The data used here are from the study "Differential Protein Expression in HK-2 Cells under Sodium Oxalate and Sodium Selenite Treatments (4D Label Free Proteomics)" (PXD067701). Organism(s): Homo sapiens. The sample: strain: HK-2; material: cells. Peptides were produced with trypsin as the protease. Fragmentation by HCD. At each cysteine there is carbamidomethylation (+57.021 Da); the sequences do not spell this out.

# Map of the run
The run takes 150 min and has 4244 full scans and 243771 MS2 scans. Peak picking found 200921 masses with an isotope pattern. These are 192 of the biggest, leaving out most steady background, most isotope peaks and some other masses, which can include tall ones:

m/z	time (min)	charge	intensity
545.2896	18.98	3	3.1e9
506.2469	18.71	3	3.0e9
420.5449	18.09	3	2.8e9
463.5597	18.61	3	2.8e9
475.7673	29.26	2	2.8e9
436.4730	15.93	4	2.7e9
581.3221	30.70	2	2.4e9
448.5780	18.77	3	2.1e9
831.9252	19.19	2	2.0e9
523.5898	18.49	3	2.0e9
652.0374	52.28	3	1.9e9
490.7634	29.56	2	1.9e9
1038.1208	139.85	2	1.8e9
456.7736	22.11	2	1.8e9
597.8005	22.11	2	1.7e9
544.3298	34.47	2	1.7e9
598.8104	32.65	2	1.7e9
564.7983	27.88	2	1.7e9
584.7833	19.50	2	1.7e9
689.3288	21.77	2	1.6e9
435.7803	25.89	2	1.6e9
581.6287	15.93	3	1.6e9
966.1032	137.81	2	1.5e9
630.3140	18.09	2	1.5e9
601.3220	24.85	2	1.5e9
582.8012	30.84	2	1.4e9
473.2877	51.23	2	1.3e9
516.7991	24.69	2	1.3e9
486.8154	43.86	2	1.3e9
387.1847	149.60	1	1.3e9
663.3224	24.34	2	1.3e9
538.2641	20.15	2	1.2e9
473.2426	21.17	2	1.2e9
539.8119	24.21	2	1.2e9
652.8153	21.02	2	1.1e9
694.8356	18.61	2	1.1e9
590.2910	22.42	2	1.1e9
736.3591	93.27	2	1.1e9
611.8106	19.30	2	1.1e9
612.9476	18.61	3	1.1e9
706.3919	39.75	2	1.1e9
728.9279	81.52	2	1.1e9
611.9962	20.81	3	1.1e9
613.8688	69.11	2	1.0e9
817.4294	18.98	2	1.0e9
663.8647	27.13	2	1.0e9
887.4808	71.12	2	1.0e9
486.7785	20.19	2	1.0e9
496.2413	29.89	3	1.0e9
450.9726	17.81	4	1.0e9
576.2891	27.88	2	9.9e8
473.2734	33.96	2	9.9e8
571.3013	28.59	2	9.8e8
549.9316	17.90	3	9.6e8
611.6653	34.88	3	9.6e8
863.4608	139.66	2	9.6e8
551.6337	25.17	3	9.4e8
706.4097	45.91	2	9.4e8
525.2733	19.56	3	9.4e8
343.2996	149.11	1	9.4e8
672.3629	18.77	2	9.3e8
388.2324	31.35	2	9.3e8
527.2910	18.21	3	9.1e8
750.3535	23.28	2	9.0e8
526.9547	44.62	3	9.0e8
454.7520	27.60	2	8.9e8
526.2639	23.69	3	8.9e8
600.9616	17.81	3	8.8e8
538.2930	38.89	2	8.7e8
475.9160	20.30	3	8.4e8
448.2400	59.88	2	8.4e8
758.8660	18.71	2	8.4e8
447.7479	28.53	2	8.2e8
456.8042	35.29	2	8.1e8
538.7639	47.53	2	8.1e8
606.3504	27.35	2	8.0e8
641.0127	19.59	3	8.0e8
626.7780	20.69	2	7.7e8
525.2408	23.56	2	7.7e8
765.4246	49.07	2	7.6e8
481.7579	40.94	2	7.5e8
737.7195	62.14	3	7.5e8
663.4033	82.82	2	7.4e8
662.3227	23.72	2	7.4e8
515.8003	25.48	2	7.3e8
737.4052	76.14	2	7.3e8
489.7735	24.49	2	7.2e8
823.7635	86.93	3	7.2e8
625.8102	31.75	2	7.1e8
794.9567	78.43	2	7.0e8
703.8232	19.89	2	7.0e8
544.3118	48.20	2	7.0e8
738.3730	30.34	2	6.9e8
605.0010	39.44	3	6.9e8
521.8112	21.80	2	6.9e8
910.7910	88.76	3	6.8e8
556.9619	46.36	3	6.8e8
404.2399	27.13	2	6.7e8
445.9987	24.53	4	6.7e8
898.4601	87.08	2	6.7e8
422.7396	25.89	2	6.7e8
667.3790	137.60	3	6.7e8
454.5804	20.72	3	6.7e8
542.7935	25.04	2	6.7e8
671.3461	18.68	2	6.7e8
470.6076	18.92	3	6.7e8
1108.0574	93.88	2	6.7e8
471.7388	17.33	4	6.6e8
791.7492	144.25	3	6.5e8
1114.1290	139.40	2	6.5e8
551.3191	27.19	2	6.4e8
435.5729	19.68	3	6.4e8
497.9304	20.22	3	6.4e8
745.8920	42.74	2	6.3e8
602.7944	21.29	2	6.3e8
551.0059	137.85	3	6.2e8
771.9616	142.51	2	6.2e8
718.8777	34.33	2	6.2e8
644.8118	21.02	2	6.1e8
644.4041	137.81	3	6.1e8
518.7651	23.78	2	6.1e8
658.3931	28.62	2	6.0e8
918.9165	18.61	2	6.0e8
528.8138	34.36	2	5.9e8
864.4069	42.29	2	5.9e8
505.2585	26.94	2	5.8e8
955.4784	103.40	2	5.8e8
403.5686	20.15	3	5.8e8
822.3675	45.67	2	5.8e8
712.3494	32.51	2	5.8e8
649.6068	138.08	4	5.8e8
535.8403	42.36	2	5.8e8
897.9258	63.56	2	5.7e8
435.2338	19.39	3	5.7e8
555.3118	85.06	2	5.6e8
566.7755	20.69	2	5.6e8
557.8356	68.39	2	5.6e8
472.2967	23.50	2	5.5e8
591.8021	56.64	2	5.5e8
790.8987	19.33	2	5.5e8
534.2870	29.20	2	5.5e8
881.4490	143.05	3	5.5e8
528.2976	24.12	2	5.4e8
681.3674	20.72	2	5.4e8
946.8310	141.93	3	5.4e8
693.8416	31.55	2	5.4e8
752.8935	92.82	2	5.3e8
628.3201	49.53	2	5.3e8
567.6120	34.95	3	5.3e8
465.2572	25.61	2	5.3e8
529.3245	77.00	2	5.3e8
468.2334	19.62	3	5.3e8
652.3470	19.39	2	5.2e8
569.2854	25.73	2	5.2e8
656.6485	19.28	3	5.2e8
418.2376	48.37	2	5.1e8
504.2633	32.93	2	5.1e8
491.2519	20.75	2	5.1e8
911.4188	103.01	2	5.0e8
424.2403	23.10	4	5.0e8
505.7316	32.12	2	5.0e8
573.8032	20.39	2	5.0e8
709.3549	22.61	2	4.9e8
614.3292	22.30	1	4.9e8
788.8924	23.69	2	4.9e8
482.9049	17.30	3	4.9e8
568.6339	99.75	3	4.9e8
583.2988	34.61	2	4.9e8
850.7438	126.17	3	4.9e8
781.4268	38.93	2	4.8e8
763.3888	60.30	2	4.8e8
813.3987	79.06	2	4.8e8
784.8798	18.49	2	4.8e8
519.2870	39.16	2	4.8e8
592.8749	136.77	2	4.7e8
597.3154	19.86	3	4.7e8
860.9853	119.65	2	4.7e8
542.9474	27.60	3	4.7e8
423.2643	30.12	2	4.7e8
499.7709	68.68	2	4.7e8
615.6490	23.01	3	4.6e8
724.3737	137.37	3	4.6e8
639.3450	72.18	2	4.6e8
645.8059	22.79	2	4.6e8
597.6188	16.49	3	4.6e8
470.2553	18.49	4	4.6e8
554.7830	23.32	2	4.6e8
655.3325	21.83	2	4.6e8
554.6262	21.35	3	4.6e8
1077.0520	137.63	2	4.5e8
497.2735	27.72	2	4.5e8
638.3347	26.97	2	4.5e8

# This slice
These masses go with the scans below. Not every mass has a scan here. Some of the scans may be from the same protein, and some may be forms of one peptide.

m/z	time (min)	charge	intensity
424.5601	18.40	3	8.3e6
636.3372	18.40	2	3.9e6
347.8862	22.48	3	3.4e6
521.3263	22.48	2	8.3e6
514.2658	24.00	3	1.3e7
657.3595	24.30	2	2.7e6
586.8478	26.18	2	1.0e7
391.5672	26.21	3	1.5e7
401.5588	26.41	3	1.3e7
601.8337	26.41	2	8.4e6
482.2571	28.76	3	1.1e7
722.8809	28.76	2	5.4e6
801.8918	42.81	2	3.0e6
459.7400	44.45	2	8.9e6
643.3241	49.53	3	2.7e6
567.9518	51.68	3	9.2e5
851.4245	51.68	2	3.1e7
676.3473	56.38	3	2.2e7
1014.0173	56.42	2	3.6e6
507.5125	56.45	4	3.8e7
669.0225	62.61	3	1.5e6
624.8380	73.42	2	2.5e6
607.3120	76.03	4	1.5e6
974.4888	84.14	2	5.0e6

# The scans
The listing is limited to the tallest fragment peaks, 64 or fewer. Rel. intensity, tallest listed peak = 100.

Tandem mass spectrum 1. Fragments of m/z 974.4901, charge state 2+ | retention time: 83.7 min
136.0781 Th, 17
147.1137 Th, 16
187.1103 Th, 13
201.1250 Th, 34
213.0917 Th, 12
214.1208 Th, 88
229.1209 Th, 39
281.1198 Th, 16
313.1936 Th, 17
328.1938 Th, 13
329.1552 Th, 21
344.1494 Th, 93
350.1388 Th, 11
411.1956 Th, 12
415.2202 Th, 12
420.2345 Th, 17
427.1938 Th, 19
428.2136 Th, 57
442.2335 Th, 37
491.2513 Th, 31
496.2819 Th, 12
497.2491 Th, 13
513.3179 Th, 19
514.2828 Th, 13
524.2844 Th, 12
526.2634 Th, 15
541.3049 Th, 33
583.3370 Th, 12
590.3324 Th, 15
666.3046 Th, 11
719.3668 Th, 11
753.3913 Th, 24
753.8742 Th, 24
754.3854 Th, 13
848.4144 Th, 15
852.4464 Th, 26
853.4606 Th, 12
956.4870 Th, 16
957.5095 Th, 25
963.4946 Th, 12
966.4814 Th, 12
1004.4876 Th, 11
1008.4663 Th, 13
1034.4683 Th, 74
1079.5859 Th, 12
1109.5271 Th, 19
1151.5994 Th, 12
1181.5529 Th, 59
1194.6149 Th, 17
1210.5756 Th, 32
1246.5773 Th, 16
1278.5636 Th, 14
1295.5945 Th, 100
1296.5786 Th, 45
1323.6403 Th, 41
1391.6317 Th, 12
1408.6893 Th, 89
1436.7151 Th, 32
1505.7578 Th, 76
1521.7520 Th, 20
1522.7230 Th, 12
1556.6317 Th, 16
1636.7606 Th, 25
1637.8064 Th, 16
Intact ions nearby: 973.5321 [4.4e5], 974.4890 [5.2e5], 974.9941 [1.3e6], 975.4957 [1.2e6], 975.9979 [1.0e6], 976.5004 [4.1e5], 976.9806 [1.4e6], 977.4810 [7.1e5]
Proposed peptide: DIDVPDVDVQGPDWHLK (confidence 0.90)
Fragment matches: 147.1137 y1, 201.1250 a2, 229.1209 b2, 344.1494 b3, 442.2335 internal VDVQ, 583.3370 y4, 852.4464 y7, 1079.5859 y9, 1194.6149 y10, 1408.6893 y12, 1505.7578 y13

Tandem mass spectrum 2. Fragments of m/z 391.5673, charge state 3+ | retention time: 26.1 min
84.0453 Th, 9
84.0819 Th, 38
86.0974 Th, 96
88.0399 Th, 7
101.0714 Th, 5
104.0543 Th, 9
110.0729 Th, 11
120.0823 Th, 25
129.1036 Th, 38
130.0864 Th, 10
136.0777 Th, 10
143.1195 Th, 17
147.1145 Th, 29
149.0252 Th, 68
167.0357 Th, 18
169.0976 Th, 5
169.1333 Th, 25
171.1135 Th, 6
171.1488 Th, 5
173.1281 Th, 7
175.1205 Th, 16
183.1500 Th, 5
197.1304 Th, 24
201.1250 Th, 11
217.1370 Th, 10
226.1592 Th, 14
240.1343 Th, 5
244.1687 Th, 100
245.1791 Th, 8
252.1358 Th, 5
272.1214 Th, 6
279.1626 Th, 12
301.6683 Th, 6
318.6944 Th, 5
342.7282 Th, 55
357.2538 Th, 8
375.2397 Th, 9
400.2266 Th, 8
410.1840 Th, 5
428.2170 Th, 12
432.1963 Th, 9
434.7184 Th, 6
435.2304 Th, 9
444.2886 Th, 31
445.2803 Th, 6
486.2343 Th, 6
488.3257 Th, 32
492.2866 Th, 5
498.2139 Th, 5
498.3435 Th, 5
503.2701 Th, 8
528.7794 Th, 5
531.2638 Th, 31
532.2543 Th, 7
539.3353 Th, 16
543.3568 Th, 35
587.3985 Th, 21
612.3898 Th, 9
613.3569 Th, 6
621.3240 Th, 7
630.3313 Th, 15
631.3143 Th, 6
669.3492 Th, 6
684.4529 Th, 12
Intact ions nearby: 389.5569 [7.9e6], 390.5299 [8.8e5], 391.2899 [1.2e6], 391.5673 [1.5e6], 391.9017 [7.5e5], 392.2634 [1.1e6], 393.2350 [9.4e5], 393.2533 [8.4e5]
Proposed peptide: MKGDVVVSLPK (confidence 0.99)
Fragment matches: 84.0819 immonium K-NH3, 86.0974 immonium L/I, 88.0399 immonium D, 104.0543 immonium M, 129.1036 y1-H2O, 130.0864 y1-NH3, 147.1145 y1, 226.1592 y2-H2O, 244.1687 y2, 357.2538 y3, 400.2266 internal KGDV, 432.1963 b4, 444.2886 y4, 503.2701 a5, 531.2638 b5, 543.3568 y5, 630.3313 b6

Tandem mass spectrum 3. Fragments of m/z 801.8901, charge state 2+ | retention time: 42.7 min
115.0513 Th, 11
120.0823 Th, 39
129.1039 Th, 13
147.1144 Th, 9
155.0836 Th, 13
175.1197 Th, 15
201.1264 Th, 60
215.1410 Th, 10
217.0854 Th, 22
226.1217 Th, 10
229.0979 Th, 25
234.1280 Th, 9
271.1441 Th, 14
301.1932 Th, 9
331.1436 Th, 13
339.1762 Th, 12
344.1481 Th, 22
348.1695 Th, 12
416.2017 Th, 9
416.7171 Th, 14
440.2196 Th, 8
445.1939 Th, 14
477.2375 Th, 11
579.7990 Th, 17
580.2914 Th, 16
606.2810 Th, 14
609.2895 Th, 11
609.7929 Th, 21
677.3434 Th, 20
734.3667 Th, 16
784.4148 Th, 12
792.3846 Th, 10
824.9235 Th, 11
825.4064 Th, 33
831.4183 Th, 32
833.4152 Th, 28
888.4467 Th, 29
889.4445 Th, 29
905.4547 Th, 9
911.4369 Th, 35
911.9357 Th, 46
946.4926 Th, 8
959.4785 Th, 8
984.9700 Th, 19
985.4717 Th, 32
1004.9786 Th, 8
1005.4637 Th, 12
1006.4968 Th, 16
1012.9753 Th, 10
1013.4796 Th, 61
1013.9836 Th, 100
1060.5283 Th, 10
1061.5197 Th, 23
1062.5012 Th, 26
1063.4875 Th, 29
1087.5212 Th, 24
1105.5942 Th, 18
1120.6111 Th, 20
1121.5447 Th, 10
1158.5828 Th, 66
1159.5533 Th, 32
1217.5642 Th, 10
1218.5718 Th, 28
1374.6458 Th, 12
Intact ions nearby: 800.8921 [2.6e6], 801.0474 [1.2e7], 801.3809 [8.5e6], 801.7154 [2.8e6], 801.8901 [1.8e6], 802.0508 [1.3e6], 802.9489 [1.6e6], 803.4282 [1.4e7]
Proposed peptide: DIDTPDINIEGSEGK (confidence 0.99)
Fragment matches: 129.1039 y1-H2O, 147.1144 y1, 201.1264 a2, 344.1481 b3, 445.1939 b4, 477.2375 y5, 579.7990 y11^2, 606.2810 y6, 833.4152 y8, 946.4926 y9, 1061.5197 y10, 1158.5828 y11, 1374.6458 y13

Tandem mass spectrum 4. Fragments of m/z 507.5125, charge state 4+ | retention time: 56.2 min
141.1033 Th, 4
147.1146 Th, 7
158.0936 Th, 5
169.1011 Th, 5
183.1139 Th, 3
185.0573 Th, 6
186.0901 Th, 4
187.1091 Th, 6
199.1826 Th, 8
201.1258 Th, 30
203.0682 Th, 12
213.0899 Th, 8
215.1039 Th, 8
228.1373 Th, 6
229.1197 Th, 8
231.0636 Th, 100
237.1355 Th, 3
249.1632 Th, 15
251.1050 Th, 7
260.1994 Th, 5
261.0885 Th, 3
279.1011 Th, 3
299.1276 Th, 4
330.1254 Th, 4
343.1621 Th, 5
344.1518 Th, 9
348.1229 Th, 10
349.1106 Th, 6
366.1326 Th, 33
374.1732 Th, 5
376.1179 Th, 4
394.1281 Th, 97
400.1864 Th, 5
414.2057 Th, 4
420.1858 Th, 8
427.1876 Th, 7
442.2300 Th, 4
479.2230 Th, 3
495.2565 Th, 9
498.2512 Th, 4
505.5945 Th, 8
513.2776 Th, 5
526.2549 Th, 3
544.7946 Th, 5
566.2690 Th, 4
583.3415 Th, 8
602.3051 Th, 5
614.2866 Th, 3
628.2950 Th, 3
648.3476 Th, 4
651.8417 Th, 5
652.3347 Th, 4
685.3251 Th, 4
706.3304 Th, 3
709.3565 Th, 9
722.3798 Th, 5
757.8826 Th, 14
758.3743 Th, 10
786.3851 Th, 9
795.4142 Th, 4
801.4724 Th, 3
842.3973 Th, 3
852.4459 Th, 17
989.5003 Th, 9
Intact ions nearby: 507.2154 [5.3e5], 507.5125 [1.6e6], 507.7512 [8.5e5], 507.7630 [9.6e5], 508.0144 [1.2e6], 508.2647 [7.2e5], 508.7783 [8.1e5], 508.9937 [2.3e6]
Proposed peptide: VDINAPDVDVHGPDWHLK (confidence 0.99)
Fragment matches: 147.1146 y1, 187.1091 a2, 215.1039 b2, 260.1994 y2, 442.2300 b4, 495.2565 y8^2, 505.5945 y13^3, 513.2776 b5, 544.7946 y9^2, 583.3415 y4, 602.3051 y10^2, 651.8417 y11^2, 709.3565 y12^2, 757.8826 y13^2, 795.4142 y6, 852.4459 y7, 989.5003 y8

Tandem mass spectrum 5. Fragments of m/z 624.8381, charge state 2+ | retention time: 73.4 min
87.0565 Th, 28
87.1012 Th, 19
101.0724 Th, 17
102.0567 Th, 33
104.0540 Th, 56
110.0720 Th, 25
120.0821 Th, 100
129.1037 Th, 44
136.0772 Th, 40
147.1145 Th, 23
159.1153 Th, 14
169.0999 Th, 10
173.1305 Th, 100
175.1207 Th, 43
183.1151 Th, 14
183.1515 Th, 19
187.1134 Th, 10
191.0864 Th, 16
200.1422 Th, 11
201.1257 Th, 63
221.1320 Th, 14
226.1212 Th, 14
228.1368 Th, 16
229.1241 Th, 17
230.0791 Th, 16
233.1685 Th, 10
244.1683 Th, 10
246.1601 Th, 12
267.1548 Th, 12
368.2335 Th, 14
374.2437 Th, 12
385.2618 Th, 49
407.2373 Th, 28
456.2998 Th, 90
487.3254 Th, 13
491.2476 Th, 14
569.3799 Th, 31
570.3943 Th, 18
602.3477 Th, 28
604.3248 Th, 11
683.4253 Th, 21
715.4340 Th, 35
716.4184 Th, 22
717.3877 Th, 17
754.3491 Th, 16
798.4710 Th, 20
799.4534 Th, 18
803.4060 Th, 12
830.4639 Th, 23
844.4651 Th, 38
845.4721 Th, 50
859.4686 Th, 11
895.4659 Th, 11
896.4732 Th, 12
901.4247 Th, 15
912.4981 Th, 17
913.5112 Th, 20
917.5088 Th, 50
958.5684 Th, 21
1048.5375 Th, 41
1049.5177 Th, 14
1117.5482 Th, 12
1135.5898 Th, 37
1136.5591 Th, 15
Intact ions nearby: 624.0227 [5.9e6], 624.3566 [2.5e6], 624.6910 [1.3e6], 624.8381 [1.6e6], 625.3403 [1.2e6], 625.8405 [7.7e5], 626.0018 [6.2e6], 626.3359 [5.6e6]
Proposed peptide: ISMSDIDLNLK (confidence 0.99)
Fragment matches: 87.0565 immonium N, 104.0540 immonium M, 129.1037 y1-H2O, 147.1145 y1, 173.1305 a2, 183.1151 b2-H2O, 201.1257 b2, 374.2437 y3, 487.3254 y4, 602.3477 y5, 715.4340 y6, 830.4639 y7, 917.5088 y8, 1048.5375 y9, 1117.5482 y10-H2O

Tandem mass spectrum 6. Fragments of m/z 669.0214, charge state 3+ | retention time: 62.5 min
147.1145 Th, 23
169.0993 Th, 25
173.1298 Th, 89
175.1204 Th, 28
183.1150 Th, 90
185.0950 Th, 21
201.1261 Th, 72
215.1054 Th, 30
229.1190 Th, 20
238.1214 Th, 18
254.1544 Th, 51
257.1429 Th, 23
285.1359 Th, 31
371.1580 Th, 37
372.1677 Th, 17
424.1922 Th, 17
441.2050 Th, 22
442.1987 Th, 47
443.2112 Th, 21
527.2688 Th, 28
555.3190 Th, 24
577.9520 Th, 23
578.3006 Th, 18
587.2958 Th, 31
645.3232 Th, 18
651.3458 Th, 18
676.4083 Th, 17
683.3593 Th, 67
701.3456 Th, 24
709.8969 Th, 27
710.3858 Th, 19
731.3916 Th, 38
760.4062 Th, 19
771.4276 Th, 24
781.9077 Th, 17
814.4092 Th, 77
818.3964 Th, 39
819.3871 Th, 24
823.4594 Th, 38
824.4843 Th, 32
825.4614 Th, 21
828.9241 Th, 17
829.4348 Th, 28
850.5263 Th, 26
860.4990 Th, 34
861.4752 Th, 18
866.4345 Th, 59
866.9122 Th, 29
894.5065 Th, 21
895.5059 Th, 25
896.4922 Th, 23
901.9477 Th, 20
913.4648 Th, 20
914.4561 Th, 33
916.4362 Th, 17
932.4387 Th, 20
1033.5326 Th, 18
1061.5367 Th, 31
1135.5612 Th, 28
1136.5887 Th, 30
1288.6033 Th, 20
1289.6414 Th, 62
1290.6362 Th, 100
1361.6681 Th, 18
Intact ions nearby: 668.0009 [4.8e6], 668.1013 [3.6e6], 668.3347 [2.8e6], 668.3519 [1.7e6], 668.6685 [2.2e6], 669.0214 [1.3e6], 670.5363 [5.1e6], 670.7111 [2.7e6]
Proposed peptide: VDIDTPDIDIHGPEGK[Carbamyl]LK (confidence 0.35)
Fragment matches: 147.1145 y1, 215.1054 b2, 443.2112 b4, 731.3916 y13^2, 771.4276 y7, 781.9077 y14^2, 1136.5887 y10

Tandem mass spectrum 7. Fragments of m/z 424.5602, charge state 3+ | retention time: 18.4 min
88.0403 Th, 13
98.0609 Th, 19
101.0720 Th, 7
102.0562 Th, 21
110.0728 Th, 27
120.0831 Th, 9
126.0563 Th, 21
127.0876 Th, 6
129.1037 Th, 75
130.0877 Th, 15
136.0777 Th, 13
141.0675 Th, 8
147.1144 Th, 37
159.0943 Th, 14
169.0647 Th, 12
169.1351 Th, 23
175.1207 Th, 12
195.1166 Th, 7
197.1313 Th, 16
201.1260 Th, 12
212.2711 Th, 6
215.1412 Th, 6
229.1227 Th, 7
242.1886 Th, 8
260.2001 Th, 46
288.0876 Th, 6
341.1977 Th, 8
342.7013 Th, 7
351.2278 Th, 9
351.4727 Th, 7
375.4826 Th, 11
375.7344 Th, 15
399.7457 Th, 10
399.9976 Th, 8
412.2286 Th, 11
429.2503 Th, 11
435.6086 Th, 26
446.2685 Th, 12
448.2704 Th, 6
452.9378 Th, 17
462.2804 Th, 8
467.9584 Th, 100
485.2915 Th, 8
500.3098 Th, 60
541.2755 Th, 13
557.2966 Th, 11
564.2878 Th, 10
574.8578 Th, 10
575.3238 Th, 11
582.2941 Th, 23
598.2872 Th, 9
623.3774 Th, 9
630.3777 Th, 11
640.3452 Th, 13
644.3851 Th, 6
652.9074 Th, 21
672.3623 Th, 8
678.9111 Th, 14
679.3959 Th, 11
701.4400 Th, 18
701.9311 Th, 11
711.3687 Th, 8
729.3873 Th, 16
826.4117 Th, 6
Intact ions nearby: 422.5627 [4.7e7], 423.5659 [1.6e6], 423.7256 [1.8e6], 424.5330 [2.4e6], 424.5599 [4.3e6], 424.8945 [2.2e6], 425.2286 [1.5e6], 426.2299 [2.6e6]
Proposed peptide: EGDLKGPEADIK (confidence 0.90)
Fragment matches: 88.0403 immonium D, 102.0562 a1, 129.1037 y1-H2O, 130.0877 y1-NH3, 147.1144 y1, 169.0647 b2-H2O, 242.1886 y2-H2O, 260.2001 y2, 429.2503 y8^2, 446.2685 y4, 557.2966 y5-H2O, 582.2941 b6-H2O, 672.3623 y6, 711.3687 y7-H2O, 729.3873 y7, 826.4117 b8

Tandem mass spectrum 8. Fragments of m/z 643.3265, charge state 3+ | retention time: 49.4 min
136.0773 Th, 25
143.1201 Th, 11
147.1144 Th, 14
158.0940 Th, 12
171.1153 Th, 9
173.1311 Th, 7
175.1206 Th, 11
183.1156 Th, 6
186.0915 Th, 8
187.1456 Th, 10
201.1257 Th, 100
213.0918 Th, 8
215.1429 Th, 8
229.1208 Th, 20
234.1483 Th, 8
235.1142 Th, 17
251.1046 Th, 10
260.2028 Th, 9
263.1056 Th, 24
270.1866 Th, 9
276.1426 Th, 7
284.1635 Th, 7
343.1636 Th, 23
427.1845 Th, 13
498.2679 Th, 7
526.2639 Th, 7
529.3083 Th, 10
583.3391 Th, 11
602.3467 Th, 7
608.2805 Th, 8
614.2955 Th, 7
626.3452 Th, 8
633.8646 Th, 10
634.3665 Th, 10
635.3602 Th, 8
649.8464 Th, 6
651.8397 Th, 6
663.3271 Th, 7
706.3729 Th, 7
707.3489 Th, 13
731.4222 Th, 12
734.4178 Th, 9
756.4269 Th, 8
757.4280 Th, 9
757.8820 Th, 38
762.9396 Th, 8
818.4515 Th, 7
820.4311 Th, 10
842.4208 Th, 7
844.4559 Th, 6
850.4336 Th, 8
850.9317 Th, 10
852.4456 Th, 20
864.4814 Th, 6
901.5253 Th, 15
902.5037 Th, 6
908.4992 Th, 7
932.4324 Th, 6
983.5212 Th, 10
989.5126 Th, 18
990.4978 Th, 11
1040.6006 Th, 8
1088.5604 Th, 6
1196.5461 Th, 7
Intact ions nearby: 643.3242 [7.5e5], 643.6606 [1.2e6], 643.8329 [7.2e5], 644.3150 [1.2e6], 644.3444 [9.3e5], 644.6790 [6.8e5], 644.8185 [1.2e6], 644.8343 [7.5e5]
Compared with scan 4, the neutral mass is about 99.06 Da lighter. Recurring here: that scan's y1, y2, y4, y7, y8, y11^2 and y13^2. Moved by the same mass: scan 4's b4 to 343.1636 (b3 here).
Proposed peptide: DINAPDVDVHGPDWHLK (confidence 0.99)
Fragment matches: 147.1144 y1, 201.1257 a2, 229.1208 b2, 260.2028 y2, 343.1636 b3, 427.1845 internal PDVD, 583.3391 y4, 651.8397 y11^2, 707.3489 b7-H2O, 757.8820 y13^2, 852.4456 y7, 989.5126 y8

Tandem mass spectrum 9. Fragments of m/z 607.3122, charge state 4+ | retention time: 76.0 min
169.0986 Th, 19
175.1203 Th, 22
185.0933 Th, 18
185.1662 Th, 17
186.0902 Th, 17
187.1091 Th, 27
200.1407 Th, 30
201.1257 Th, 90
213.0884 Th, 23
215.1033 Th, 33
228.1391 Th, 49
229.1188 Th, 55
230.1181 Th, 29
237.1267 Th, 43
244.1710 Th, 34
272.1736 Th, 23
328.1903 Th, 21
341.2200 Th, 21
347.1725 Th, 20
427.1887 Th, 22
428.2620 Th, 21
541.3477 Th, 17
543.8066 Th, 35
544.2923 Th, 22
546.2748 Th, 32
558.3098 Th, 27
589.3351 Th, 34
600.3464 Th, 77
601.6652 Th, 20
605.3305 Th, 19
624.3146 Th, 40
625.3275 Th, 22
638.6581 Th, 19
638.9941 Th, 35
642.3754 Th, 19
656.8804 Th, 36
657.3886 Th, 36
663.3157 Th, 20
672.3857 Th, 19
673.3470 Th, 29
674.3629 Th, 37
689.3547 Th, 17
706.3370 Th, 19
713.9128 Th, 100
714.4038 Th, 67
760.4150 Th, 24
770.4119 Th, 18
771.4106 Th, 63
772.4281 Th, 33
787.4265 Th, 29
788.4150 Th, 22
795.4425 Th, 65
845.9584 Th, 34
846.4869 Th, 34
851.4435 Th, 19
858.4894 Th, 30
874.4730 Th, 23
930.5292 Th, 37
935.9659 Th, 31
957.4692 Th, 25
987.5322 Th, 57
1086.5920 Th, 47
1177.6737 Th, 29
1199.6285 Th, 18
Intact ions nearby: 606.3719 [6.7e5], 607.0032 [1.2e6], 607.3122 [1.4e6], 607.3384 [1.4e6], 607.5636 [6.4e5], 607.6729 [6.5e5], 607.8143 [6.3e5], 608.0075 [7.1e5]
Proposed peptide: no peptide assigned

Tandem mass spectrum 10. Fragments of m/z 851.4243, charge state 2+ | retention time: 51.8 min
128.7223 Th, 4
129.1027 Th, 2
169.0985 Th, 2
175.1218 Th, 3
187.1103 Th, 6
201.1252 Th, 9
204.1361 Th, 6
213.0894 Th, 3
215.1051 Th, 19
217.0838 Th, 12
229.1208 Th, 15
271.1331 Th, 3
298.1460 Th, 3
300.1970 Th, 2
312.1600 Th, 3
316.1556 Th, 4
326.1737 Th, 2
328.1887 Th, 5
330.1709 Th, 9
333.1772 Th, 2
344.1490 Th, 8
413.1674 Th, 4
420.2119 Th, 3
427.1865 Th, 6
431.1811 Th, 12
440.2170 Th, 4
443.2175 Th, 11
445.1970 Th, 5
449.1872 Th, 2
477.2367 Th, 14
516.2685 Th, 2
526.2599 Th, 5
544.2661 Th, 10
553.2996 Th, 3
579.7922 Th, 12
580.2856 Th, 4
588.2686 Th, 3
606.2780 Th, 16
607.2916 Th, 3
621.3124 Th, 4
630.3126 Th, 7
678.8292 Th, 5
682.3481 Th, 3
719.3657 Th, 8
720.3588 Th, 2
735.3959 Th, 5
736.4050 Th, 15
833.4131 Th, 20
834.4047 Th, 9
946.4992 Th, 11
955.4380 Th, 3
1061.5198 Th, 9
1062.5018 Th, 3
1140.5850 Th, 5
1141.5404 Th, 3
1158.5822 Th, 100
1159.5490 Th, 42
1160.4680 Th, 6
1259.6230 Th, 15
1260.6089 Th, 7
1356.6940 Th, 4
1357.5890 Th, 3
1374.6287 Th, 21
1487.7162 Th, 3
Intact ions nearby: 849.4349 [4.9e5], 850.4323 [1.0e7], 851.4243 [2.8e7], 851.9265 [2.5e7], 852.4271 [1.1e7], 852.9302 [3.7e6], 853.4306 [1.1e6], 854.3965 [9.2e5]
Compared with scan 3, the neutral mass is about 99.07 Da heavier. The peaks in common include that scan's y5, y6, y8, y9, y10, y11, y11^2 and y13. Shifted by that mass: scan 3's b3 to 443.2175 (b4 here), b4 to 544.2661 (b5 here).
Proposed peptide: VDIDTPDINIEGSEGK (confidence 0.99)
Fragment matches: 129.1027 y1-H2O, 187.1103 a2, 201.1252 internal DI-CO, 204.1361 y2, 213.0894 internal PD, 215.1051 b2, 217.0838 internal DT, 229.1208 internal DI, 300.1970 a3, 312.1600 internal IDT-H2O, 316.1556 y3-NH3, 326.1737 internal PDI, 328.1887 b3, 330.1709 internal IDT, 333.1772 y3, 344.1490 internal DID, 420.2119 y4, 440.2170 internal PDIN, 443.2175 b4, 445.1970 internal DIDT, 477.2367 y5, 516.2685 a5, 526.2599 b5-H2O, 544.2661 b5, 553.2996 internal PDINI, 579.7922 y11^2, 588.2686 y6-H2O, 606.2780 y6, 621.3124 y12-H2O^2, 630.3126 y12^2, 678.8292 y13-H2O^2, 682.3481 internal PDINIE, 719.3657 y7, 833.4131 y8, 946.4992 y9, 1061.5198 y10, 1141.5404 y11-NH3, 1158.5822 y11, 1259.6230 y12, 1374.6287 y13, 1487.7162 y14

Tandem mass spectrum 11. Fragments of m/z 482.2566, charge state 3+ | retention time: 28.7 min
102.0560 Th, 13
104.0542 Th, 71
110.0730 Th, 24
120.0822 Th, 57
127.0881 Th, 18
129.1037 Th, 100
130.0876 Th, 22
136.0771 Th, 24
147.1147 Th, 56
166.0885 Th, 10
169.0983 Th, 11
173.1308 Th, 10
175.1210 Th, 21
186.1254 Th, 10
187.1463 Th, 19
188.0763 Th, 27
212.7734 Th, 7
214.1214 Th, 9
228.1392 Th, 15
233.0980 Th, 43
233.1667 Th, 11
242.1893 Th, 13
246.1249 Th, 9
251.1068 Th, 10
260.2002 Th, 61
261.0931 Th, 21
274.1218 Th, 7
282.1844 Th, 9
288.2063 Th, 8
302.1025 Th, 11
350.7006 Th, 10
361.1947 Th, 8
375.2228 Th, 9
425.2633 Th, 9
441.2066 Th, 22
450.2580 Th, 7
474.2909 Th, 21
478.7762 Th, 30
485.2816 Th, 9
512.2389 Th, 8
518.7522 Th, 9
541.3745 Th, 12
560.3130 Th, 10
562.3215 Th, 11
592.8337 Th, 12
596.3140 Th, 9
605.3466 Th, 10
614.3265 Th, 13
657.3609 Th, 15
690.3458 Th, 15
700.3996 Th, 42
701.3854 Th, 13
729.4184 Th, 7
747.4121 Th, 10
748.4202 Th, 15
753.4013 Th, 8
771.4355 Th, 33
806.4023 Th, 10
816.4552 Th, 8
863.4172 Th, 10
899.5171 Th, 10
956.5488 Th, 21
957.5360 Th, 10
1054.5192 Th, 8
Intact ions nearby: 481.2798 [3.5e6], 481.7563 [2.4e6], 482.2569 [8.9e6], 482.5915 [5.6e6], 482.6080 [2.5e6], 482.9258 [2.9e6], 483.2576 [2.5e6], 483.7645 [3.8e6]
Proposed peptide: MEGDLKAPEVDIK (confidence 0.99)
Fragment matches: 102.0560 immonium E, 104.0542 immonium M, 129.1037 y1-H2O, 130.0876 y1-NH3, 147.1147 y1, 233.0980 a2, 242.1893 y2-H2O, 260.2002 y2, 261.0931 b2, 302.1025 internal EGD, 350.7006 y6^2, 375.2228 y3, 450.2580 y8^2, 474.2909 y4, 592.8337 y11^2, 657.3609 y12^2, 700.3996 y6, 753.4013 y7-H2O, 771.4355 y7, 899.5171 y8

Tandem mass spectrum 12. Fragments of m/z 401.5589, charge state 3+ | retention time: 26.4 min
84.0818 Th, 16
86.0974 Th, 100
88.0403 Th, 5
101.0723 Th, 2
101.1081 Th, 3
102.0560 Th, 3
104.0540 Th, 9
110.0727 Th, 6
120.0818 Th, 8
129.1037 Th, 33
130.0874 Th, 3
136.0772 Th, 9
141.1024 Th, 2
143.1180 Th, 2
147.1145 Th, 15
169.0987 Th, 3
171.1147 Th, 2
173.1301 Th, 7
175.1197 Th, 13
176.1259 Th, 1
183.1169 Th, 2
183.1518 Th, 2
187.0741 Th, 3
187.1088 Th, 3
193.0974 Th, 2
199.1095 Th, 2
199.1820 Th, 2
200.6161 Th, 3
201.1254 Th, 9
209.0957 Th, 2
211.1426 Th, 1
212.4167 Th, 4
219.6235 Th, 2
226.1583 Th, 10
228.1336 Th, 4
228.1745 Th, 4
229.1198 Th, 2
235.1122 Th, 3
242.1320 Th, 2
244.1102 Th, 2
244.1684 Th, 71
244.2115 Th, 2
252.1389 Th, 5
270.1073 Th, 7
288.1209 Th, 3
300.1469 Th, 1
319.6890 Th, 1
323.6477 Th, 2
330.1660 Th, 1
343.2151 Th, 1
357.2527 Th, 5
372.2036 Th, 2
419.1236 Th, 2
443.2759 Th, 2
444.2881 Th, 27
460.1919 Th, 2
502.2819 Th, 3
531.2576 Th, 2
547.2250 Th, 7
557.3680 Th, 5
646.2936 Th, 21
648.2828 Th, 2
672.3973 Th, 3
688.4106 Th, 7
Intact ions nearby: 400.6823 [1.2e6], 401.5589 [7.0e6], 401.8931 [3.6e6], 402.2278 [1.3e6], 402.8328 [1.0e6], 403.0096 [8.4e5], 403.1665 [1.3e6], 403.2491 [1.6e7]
Proposed peptide: VKGDMDISLPK (confidence 0.99)
Fragment matches: 84.0818 immonium K-NH3, 86.0974 immonium L/I, 88.0403 immonium D, 101.1081 immonium K, 104.0540 immonium M, 129.1037 y1-H2O, 130.0874 y1-NH3, 147.1145 y1, 173.1301 internal IS-CO, 183.1169 internal IS-H2O, 200.6161 b4^2, 201.1254 internal IS, 211.1426 b2-NH3, 226.1583 y2-H2O, 228.1745 b2, 229.1198 internal DI, 244.1684 y2, 323.6477 b6^2, 357.2527 y3, 444.2881 y4, 531.2576 b5, 557.3680 y5, 646.2936 b6, 672.3973 y6

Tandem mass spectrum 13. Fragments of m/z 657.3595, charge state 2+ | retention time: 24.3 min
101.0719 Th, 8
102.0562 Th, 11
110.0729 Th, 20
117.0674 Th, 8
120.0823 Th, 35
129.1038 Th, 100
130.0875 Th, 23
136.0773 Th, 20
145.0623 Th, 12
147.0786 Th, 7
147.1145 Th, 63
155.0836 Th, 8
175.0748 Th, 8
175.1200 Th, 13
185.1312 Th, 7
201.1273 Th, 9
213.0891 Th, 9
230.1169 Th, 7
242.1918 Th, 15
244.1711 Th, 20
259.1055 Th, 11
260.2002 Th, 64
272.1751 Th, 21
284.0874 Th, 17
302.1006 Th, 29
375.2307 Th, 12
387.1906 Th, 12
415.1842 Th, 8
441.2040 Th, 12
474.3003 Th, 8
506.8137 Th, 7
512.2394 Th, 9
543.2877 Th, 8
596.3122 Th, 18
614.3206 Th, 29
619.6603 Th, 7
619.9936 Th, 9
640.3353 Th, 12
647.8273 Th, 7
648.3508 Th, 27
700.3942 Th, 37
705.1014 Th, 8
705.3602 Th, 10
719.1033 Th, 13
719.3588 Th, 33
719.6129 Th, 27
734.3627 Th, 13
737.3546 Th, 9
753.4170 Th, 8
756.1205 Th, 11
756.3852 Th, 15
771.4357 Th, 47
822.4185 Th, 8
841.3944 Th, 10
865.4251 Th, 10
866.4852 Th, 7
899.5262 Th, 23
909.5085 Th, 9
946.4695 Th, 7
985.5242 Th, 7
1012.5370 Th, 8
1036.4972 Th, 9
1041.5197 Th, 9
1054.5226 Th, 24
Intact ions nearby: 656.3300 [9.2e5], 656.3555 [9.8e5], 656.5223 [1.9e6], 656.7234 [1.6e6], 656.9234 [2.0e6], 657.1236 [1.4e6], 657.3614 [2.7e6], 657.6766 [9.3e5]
Relative to scan 11, this peptide measures about 131.04 Da lighter. Recurring here: scan 11's y1, y2, y3, y4, y6, y7 and y8.
Proposed peptide: EGDLKAPEVDIK (confidence 0.99)
Fragment matches: 102.0562 a1, 129.1038 y1-H2O, 130.0875 y1-NH3, 147.1145 y1, 242.1918 y2-H2O, 260.2002 y2, 284.0874 b3-H2O, 302.1006 b3, 375.2307 y3, 387.1906 a4, 415.1842 b4, 441.2040 internal PEVD, 474.3003 y4, 506.8137 y9^2, 543.2877 b5, 596.3122 b6-H2O, 614.3206 b6, 648.3508 p-H2O^2, 700.3942 y6, 753.4170 y7-H2O, 771.4357 y7, 822.4185 b8-H2O, 899.5262 y8, 1036.4972 b10-H2O, 1054.5226 b10

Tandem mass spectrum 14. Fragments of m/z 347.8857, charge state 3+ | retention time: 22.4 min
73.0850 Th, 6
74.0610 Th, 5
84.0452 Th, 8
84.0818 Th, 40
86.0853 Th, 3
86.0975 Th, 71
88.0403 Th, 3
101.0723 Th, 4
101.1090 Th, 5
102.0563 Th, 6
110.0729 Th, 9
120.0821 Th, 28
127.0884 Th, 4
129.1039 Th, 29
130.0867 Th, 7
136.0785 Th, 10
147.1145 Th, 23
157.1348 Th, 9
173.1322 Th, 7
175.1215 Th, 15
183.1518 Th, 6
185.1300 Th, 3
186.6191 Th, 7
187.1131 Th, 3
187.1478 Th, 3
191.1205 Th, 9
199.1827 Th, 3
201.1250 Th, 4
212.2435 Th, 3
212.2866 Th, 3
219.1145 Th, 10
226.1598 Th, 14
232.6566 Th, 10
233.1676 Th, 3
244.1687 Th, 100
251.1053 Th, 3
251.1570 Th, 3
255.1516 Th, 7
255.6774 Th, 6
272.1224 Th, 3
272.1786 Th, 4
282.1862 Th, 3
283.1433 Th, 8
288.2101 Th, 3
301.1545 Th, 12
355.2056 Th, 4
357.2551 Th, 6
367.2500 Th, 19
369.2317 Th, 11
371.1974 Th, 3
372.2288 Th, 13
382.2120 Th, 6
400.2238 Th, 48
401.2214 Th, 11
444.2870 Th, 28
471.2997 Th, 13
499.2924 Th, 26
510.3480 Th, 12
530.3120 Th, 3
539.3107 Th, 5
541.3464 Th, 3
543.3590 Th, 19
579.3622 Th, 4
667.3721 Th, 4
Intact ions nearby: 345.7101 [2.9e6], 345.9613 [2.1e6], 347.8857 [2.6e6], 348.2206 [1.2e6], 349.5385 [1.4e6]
Compared with scan 2, this peptide measures about 131.04 Da lighter. Shared peaks include that scan's y1, y2, y3, y4 and y5. Shifted by that mass: scan 2's b4 to 301.1545 (b3 here), b5 to 400.2238 (b4 here), b6 to 499.2924 (b5 here).
Proposed peptide: KGDVVVSLPK (confidence 0.99)
Fragment matches: 74.0610 y1^2, 84.0818 immonium K-NH3, 86.0975 immonium L/I, 88.0403 immonium D, 101.1090 a1, 129.1039 y1-H2O, 130.0867 y1-NH3, 147.1145 y1, 173.1322 internal SL-CO, 201.1250 internal SL, 226.1598 y2-H2O, 244.1687 y2, 272.1786 y5^2, 283.1433 b3-H2O, 301.1545 b3, 357.2551 y3, 371.1974 internal GDVV, 372.2288 a4, 382.2120 b4-H2O, 400.2238 b4, 444.2870 y4, 471.2997 a5, 499.2924 b5, 543.3590 y5

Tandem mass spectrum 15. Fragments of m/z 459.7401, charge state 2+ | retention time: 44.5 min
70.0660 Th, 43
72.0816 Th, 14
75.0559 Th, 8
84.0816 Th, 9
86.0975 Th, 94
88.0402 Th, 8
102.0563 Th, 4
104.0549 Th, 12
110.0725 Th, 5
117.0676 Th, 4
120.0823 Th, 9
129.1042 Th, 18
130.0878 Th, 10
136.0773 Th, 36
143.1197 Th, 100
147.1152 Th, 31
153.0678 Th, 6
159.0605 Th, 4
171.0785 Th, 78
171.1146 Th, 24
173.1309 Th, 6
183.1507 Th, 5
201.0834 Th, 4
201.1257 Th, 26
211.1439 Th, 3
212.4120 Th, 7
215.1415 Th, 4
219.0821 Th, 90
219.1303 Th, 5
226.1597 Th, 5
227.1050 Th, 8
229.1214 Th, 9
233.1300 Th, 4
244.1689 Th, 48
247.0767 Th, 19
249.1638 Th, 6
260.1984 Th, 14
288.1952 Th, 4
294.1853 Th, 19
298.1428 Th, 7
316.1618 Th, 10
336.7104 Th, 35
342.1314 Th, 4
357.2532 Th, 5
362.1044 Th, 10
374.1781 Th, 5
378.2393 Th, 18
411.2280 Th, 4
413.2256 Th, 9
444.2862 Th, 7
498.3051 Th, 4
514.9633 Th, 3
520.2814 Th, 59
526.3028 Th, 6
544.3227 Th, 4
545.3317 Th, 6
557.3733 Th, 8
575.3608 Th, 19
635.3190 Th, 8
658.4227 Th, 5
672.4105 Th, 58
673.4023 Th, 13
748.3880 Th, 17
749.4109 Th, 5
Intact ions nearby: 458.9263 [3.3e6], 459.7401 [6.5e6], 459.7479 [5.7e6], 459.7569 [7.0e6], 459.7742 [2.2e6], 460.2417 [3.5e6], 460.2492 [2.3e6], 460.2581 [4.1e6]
Against scan 12, this peptide measures about 284.19 Da lighter. Recurring here: that scan's y1, y2, y3, y4, y5 and y6. Moved by the same mass: scan 12's b6 to 362.1044 (b3 here).
Proposed peptide: DMDISLPK (confidence 0.99)
Fragment matches: 70.0660 immonium P, 84.0816 immonium K-NH3, 86.0975 immonium L/I, 88.0402 a1, 104.0549 immonium M, 129.1042 y1-H2O, 130.0878 y1-NH3, 147.1152 y1, 219.0821 a2, 244.1689 y2, 247.0767 b2, 357.2532 y3, 362.1044 b3, 444.2862 y4, 557.3733 y5, 672.4105 y6

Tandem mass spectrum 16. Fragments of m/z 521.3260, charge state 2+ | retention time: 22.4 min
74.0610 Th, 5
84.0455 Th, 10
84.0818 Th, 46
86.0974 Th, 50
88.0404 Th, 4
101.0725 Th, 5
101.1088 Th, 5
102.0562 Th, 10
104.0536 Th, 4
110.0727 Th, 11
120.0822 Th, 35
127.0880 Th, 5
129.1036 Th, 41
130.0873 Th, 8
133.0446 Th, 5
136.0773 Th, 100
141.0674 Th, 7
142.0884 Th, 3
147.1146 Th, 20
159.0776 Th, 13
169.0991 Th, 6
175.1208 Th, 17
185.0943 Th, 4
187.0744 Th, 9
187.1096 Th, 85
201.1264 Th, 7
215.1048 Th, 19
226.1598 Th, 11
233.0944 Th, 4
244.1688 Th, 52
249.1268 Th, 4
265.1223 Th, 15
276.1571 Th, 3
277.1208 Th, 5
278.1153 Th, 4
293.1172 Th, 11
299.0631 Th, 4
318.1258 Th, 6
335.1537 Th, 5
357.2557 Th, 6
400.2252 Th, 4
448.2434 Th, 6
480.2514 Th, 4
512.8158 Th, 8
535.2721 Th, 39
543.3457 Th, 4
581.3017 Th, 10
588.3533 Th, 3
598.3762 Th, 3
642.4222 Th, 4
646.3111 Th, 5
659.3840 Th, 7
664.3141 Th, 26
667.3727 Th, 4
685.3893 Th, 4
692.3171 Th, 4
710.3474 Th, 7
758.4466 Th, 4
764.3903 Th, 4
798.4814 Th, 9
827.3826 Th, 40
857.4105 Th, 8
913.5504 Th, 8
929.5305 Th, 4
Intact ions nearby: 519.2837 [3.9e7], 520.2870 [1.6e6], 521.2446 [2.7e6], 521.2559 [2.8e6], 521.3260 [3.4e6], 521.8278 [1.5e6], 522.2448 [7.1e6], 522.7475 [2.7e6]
The same neutral mass as scan 14, at another charge and at about the same time. The peaks in common include that scan's b4, y1, y2, y3 and y5.
Proposed peptide: KGDVVVSLPK (confidence 0.99)
Fragment matches: 84.0818 immonium K-NH3, 86.0974 immonium L/I, 88.0404 immonium D, 101.1088 a1, 129.1036 y1-H2O, 130.0873 y1-NH3, 147.1146 y1, 169.0991 b2-NH3, 226.1598 y2-H2O, 244.1688 y2, 357.2557 y3, 400.2252 b4, 512.8158 p-NH3^2, 543.3457 y5, 642.4222 y6, 667.3727 b7-H2O, 685.3893 b7, 798.4814 b8, 913.5504 y9

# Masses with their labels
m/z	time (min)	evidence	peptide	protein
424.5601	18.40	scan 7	EGDLKGPEADIK	AHNAK
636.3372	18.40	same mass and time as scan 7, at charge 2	EGDLKGPEADIK	AHNAK
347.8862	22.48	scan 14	KGDVVVSLPK	AHNAK
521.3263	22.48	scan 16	KGDVVVSLPK	AHNAK
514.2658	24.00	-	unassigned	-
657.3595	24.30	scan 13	EGDLKAPEVDIK	AHNAK
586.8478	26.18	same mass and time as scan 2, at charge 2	MKGDVVVSLPK	AHNAK
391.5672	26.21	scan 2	MKGDVVVSLPK	AHNAK
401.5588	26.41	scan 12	VKGDMDISLPK	AHNAK
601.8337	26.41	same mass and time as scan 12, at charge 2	VKGDMDISLPK	AHNAK
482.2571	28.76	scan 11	MEGDLKAPEVDIK	AHNAK
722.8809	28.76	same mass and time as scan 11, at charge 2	MEGDLKAPEVDIK	AHNAK
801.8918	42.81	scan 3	DIDTPDINIEGSEGK	AHNAK
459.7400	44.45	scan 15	DMDISLPK	AHNAK
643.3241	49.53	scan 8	DINAPDVDVHGPDWHLK	AHNAK
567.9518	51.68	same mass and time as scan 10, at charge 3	VDIDTPDINIEGSEGK	AHNAK
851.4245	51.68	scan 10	VDIDTPDINIEGSEGK	AHNAK
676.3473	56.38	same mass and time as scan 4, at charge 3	VDINAPDVDVHGPDWHLK	AHNAK
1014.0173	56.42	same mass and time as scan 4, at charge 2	VDINAPDVDVHGPDWHLK	AHNAK
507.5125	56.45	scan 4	VDINAPDVDVHGPDWHLK	AHNAK
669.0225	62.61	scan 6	VDIDTPDIDIHGPEGK[Carbamyl]LK (only a guess)	AHNAK, if the peptide is right
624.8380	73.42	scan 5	ISMSDIDLNLK	AHNAK
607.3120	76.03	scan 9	unassigned	-
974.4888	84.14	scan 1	DIDVPDVDVQGPDWHLK	AHNAK

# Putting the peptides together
- Scans 1, 2, 3, 4, 5, 7, 8, 10, 11, 12, 13, 14, 15 and 16: 13 peptides of Neuroblast differentiation-associated protein AHNAK (AHNAK, Q09666). These scans cover residues 3584-3601, 3685-3695, 3712-3727, 4026-4038, 4171-4187, 4519-4529, 4607-4617 and 4747-4758 of its 5890 residues. Scan 6 may belong here too.